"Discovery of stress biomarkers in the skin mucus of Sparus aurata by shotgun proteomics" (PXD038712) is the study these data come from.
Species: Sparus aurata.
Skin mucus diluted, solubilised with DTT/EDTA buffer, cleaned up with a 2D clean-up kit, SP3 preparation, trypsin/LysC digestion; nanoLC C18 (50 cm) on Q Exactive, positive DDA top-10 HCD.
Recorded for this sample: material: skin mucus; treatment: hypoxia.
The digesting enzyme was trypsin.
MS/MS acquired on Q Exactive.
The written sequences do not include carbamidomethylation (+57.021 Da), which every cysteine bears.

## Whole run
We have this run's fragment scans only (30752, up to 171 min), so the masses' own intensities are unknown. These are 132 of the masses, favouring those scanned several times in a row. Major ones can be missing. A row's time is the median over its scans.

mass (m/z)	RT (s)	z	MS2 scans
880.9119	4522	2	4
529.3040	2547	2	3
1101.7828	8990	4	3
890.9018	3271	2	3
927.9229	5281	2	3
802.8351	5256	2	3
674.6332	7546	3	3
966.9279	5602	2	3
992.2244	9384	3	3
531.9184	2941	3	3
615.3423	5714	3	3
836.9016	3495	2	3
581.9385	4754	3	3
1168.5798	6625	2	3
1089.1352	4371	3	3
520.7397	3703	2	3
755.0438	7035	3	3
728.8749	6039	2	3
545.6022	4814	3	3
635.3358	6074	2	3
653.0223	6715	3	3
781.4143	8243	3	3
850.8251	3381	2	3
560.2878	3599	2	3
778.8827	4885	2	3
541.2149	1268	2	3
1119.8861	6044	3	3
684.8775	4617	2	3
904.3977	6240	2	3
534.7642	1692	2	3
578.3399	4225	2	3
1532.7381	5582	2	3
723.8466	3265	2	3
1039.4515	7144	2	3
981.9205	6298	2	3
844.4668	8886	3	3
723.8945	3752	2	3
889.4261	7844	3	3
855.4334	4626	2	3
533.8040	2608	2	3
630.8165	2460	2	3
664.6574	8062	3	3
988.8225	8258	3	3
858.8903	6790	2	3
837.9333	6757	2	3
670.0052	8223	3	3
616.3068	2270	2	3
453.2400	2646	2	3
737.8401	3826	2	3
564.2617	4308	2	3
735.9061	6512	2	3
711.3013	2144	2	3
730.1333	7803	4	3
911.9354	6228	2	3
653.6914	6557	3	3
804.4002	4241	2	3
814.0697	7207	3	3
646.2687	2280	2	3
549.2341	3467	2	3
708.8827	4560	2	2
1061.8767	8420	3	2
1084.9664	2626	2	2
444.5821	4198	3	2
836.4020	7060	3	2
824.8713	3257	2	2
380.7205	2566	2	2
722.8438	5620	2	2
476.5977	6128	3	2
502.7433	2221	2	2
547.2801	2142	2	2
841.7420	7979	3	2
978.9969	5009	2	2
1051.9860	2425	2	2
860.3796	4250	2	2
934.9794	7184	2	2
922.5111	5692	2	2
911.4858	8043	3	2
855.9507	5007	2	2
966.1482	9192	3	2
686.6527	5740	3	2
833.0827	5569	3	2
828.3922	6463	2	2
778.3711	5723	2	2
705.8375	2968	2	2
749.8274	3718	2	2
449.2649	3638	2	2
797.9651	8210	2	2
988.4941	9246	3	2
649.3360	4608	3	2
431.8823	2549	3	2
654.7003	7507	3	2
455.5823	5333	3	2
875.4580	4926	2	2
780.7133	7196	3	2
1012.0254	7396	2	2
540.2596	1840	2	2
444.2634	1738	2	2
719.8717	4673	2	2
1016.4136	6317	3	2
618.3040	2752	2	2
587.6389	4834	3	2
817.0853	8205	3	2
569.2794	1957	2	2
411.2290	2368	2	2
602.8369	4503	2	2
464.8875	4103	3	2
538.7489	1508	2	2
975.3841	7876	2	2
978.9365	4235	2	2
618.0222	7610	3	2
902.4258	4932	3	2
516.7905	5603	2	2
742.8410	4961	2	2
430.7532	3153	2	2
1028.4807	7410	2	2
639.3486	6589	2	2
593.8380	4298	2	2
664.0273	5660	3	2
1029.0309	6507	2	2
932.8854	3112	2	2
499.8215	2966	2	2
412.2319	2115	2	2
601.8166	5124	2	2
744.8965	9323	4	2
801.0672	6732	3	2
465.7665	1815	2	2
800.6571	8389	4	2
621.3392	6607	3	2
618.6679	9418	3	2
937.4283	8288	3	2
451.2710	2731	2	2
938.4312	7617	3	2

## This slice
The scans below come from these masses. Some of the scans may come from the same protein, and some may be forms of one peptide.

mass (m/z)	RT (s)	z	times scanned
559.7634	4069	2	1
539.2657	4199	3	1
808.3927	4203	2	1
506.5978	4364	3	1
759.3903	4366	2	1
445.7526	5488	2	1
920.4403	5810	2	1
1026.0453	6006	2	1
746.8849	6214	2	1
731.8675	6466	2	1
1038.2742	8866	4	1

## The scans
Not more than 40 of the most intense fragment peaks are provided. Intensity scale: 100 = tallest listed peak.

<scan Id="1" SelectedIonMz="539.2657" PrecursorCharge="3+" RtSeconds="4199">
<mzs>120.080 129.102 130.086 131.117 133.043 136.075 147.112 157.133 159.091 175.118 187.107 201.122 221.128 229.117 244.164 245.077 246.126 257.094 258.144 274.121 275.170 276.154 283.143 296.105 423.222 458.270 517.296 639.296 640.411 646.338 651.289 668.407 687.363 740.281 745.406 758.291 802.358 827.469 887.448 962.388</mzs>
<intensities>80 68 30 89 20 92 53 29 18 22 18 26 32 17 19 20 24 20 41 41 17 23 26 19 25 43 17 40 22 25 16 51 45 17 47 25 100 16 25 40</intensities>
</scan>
Candidates:
* QEAAENDIVELEQK: fairly high, 90%
From: Ribosome binding protein 1a (RRBP1, A0A671YV38)
Assigned peaks: y(1)-18 = 129.10, y(1) = 147.11, y(6) = 745.41, y(2)-17 = 258.14, y(1)-17 = 130.09, y(5) = 646.34, b(7) = 758.29, y(4) = 517.30, y(2) = 275.17, b(7)-18 = 740.28
Probable co-eluting peptide: LCYTDFEK (2+), giving b(2) = 274.12, y(2) = 276.15, y(3) = 423.22, y(5) = 639.30, y(6) = 802.36, y(7) = 962.39

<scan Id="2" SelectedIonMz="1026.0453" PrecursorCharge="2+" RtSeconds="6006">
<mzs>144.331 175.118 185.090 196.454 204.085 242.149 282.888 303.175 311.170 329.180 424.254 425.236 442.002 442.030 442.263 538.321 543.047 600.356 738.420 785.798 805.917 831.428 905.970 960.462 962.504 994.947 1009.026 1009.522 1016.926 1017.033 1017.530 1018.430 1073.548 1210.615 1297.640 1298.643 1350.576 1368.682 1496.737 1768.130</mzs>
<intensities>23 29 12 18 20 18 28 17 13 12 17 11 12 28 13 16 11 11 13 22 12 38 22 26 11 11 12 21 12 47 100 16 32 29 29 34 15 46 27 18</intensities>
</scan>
Candidates:
* QLSLLQASHLESEQALQR: high, 99%
From: Ribosome binding protein 1a (RRBP1, A0A671YV38)
Assigned peaks: precursor-17(2+) = 1017.53, precursor-18(2+) = 1017.03, y(12) = 1368.68, y(7) = 831.43, y(11) isotope = 1298.64, y(9) = 1073.55, y(11) = 1297.64, y(1) = 175.12, y(10) = 1210.62, y(13) = 1496.74, y(8) = 960.46, b(2) = 242.15, y(2) = 303.18, b(4)-18 = 424.25, b(5)-17 = 538.32, b(3)-18 = 311.17, b(4) = 442.26, b(3) = 329.18, b(4)-17 = 425.24

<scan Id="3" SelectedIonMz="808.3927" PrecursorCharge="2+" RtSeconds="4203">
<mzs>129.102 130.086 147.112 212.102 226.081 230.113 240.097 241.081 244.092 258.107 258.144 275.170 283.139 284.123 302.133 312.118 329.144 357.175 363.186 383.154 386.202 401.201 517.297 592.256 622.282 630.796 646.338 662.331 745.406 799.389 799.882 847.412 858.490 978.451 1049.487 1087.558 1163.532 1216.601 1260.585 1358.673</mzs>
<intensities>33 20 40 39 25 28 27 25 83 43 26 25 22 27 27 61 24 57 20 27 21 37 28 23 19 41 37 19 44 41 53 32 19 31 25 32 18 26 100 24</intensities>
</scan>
Same neutral mass as scan 1, at another charge and at about the same time. Shared peaks include that scan's y(1), y(2), y(4), y(5) and y(6).
Candidates:
* QEAAENDIVELEQK: high, 99%
From: Ribosome binding protein 1a (RRBP1, A0A671YV38)
Assigned peaks: b(3)-17 = 312.12, precursor-17(2+) = 799.88, y(6) = 745.41, b(2) = 258.11, precursor-18(2+) = 799.39, y(1) = 147.11, y(5) = 646.34, y(1)-18 = 129.10, y(9) = 1087.56, a(2) = 230.11, y(4) = 517.30, b(4)-17 = 383.15, b(2)-18 = 240.10, y(2)-17 = 258.14, y(10) = 1216.60, b(2)-17 = 241.08, y(2) = 275.17, b(3) = 329.14, y(12) = 1358.67, y(3)-18 = 386.20, y(1)-17 = 130.09, y(7) = 858.49
Probable co-eluting peptide: QDLPNAMNAAEVTDK (2+), giving b(2) = 244.09, b(3) = 357.18, y(3) = 363.19, y(6) = 662.33, y(8) = 847.41, y(9) = 978.45, y(10) = 1049.49, y(11) = 1163.53, y(12) = 1260.59

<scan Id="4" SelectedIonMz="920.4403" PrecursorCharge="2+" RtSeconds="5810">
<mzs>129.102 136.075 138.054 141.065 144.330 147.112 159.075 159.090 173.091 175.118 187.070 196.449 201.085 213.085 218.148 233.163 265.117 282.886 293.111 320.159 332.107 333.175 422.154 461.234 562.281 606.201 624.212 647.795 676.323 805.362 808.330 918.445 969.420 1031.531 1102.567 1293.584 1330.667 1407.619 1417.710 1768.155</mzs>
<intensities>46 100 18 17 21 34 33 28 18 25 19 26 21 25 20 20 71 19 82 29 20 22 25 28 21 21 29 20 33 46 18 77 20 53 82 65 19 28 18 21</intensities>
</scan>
Candidates:
* YEESDIALLENTGADAK isolated at M+1: fairly high, 90%
From: protein-histidine N-methyltransferase (SETD3, A0A671XGC4)
Assigned peaks: imm. Y = 136.08, y(11) = 1102.57, b(2) = 293.11, y(9) = 918.45, a(2) = 265.12, y(10) = 1031.53, y(1)-18 = 129.10, y(8) = 805.36, y(1) = 147.11, int(TG) = 159.08, y(7) = 676.32, b(5) = 624.21, y(5) = 461.23, b(3) = 422.15, y(3) = 333.18, b(5)-18 = 606.20, y(6) = 562.28, int(ESD) = 332.11, y(2) = 218.15, y(13) = 1330.67, int(AD) = 187.07, b(7) = 808.33, y(14) = 1417.71, int(TG-18) = 141.07

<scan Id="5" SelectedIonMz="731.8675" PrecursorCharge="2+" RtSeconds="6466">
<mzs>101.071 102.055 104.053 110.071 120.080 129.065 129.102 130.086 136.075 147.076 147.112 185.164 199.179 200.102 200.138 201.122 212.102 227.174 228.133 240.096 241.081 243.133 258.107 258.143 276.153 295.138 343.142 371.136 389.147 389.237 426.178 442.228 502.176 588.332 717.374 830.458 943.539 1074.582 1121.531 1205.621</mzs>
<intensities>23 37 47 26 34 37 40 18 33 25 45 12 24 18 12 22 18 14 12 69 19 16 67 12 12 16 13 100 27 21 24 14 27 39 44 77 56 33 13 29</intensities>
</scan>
Candidates:
* EQMMLLEAQLEK: high, 99%
From: Ribosome binding protein 1a (RRBP1, A0A671YV38)
Assigned peaks: b(3)-18 = 371.14, y(7) = 830.46, b(2)-18 = 240.10, b(2) = 258.11, y(8) = 943.54, imm. M = 104.05, y(1) = 147.11, y(6) = 717.37, y(1)-18 = 129.10, y(5) = 588.33, a(1) = 102.06, y(9) = 1074.58, y(10) = 1205.62, b(3) = 389.15, b(4)-18 = 502.18, int(LL-28) = 199.18, imm. Q = 101.07, y(3) = 389.24, b(2)-17 = 241.08, int(AQ) = 200.10, y(1)-17 = 130.09, int(LE) = 243.13, int(LL) = 227.17, int(LEAQ) = 442.23, y(2)-18 = 258.14, y(2) = 276.15

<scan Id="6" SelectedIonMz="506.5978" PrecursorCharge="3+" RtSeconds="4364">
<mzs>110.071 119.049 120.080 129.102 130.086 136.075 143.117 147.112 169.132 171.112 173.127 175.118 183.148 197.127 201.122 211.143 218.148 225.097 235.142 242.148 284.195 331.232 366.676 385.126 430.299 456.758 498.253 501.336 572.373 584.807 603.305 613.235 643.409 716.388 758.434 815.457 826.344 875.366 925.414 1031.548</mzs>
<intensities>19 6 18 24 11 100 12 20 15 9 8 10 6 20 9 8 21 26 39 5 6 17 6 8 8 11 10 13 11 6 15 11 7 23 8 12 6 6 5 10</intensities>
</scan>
Candidates:
* YVSHCLDAAAVLAK: high, 99%
From: Pyruvate dehydrogenase E1 component subunit beta (PDHB, A0A671XX00)
Assigned peaks: imm. Y = 136.08, a(2) = 235.14, int(SH) = 225.10, y(1)-18 = 129.10, y(2) = 218.15, y(1) = 147.11, imm. H = 110.07, y(3) = 331.23, y(5) = 501.34, int(AV-28) = 143.12, y(1)-17 = 130.09, y(6) = 572.37, y(10) = 1031.55, int(AV) = 171.11, y(2)-17 = 201.12, int(SHC) = 385.13, y(4) = 430.30, y(8) = 758.43, y(7) = 643.41, b(7) = 875.37, y(11)(2+) = 584.81, int(AVL) = 284.20, int(AAV) = 242.15

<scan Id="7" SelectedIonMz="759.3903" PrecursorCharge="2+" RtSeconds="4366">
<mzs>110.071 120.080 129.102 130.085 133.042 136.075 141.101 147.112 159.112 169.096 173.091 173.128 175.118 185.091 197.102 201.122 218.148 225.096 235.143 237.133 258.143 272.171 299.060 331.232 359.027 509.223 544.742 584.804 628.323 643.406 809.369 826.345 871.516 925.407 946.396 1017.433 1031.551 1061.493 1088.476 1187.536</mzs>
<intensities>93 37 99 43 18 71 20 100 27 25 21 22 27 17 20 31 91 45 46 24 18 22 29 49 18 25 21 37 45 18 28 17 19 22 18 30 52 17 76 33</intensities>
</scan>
Same neutral mass as scan 6, in a different charge state and at about the same time. Recurring here: that scan's y(1), y(2), y(3), y(7), y(10) and y(11)(2+).
Candidates:
* YVSHCLDAAAVLAK: high, 99%
From: Pyruvate dehydrogenase E1 component subunit beta (PDHB, A0A671XX00)
Assigned peaks: y(1) = 147.11, y(1)-18 = 129.10, imm. H = 110.07, y(2) = 218.15, b(10) = 1088.48, imm. Y = 136.08, y(10) = 1031.55, y(3) = 331.23, a(2) = 235.14, y(12)(2+) = 628.32, int(SH) = 225.10, y(1)-17 = 130.09, y(11)(2+) = 584.80, b(11) = 1187.54, y(2)-17 = 201.12, b(9) = 1017.43, b(9)(2+) = 509.22, b(10)(2+) = 544.74, int(SH-28) = 197.10, y(9) = 871.52, imm. C(cam) = 133.04, b(8) = 946.40, y(7) = 643.41

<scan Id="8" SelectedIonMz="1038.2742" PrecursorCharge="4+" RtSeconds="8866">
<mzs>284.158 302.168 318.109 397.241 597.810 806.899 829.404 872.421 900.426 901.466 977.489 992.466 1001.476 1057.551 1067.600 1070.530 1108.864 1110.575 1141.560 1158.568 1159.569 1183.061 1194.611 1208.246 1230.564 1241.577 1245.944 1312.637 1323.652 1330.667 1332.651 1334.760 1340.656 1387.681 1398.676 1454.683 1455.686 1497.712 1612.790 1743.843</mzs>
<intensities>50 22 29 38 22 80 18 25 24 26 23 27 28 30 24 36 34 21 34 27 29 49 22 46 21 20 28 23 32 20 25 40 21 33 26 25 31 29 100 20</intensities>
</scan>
Candidates:
* LTSLLAEVDTIEADSVKPLDDCQSLIEHGVGQADELLR: fairly high, 90%
From: Cytokine receptor-like factor 3 (LOC115575493, A0A671X5X8)
Assigned peaks: b(3)-18 = 284.16, y(21)(2+) = 1183.06, y(33)(3+) = 1208.25, b(4)-18 = 397.24, y(31)(3+) = 1141.56, y(12) = 1323.65, y(10) = 1057.55, y(27)(2+) = 1497.71, y(34)(3+) = 1245.94, y(8) = 901.47, y(36)(3+) = 1312.64, y(11)(2+) = 597.81, y(11) = 1194.61, b(3) = 302.17

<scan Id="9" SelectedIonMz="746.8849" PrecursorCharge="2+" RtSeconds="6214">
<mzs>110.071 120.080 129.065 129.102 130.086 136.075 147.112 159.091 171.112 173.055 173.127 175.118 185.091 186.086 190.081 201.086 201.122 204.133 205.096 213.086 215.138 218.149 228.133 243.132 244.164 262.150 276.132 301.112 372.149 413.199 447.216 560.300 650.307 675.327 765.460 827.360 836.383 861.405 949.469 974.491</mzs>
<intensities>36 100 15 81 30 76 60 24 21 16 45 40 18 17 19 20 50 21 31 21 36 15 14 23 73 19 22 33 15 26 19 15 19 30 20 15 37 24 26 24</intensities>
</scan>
Candidates:
* SLETIIWSSQNSK: fairly high, 90%
From: Ephrin-B1 (EFNB1, A0A671YY07)
Assigned peaks: y(1)-18 = 129.10, y(1) = 147.11, b(2) = 201.12, a(2) = 173.13, y(7) = 836.38, y(1)-17 = 130.09, b(4)-18 = 413.20, y(8) = 949.47, imm. W = 159.09, y(6) = 650.31

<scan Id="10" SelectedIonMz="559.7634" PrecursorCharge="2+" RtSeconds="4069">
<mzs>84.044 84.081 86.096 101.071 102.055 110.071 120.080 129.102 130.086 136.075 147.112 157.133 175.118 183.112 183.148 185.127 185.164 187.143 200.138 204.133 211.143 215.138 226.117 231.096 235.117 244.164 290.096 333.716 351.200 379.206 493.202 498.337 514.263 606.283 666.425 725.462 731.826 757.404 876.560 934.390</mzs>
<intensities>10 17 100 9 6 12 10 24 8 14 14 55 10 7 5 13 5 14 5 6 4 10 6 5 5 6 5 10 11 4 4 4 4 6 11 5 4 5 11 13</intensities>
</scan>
Candidates:
* AISSDMYFGK: high, 99%
From: ADP-ribosylation factor GTPase-activating protein 3 (ARFGAP3, A0A671VU95)
Assigned peaks: imm. L/I = 86.10, a(2) = 157.13, y(1)-18 = 129.10, imm. K-17 = 84.08, imm. Y = 136.08, y(1) = 147.11, y(8) = 934.39, b(2) = 185.13, y(3) = 351.20, imm. F = 120.08, y(1)-17 = 130.09, a(3) = 244.16, y(2) = 204.13, int(SSD) = 290.10, y(4) = 514.26

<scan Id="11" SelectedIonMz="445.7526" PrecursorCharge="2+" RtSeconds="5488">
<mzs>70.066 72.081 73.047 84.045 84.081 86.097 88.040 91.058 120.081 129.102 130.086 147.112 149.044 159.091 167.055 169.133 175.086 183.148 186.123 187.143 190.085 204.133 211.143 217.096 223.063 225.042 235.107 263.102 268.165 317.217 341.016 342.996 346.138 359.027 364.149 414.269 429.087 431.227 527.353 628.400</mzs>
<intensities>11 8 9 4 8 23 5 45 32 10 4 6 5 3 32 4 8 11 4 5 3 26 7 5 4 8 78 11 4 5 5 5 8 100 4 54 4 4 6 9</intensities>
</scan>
Candidates:
* DFTIPIGK: high, 99%
From: Pyruvate dehydrogenase E1 component subunit beta (PDHB, A0A671XX00)
Assigned peaks: a(2) = 235.11, y(4) = 414.27, imm. F = 120.08, y(2) = 204.13, imm. L/I = 86.10, b(2) = 263.10, imm. P = 70.07, int(IP-28) = 183.15, y(1)-18 = 129.10, y(6) = 628.40, imm. K-17 = 84.08, b(3)-18 = 346.14, int(IP) = 211.14, y(1) = 147.11, y(5) = 527.35, a(1) = 88.04, y(3) = 317.22, y(2)-18 = 186.12, y(1)-17 = 130.09, b(3) = 364.15, int(PIG) = 268.17

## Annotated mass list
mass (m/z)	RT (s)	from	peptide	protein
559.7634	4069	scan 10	AISSDMYFGK	ARFGAP3
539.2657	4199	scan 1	QEAAENDIVELEQK	RRBP1
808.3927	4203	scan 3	QEAAENDIVELEQK	RRBP1
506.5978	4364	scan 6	YVSHCLDAAAVLAK	PDHB
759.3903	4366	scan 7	YVSHCLDAAAVLAK	PDHB
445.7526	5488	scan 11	DFTIPIGK	PDHB
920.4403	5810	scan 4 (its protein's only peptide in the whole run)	YEESDIALLENTGADAK isolated at M+1	SETD3 (rests on one peptide)
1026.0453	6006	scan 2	QLSLLQASHLESEQALQR	RRBP1
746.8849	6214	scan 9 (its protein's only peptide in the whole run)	SLETIIWSSQNSK	EFNB1 (rests on one peptide)
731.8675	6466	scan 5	EQMMLLEAQLEK	RRBP1
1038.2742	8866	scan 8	LTSLLAEVDTIEADSVKPLDDCQSLIEHGVGQADELLR	Cytokine receptor-like factor 3 (A0A671X5X8)

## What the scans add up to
- Scans 1, 2, 3 and 5: 3 peptides of Ribosome binding protein 1a (RRBP1, A0A671YV38). These scans cover residues 530-547, 669-682 and 893-904 of its 1092 residues.
- Scans 6, 7 and 11: 2 peptides of Pyruvate dehydrogenase E1 component subunit beta (PDHB, A0A671XX00). These scans cover residues 303-310 and 328-341 of its 442 residues.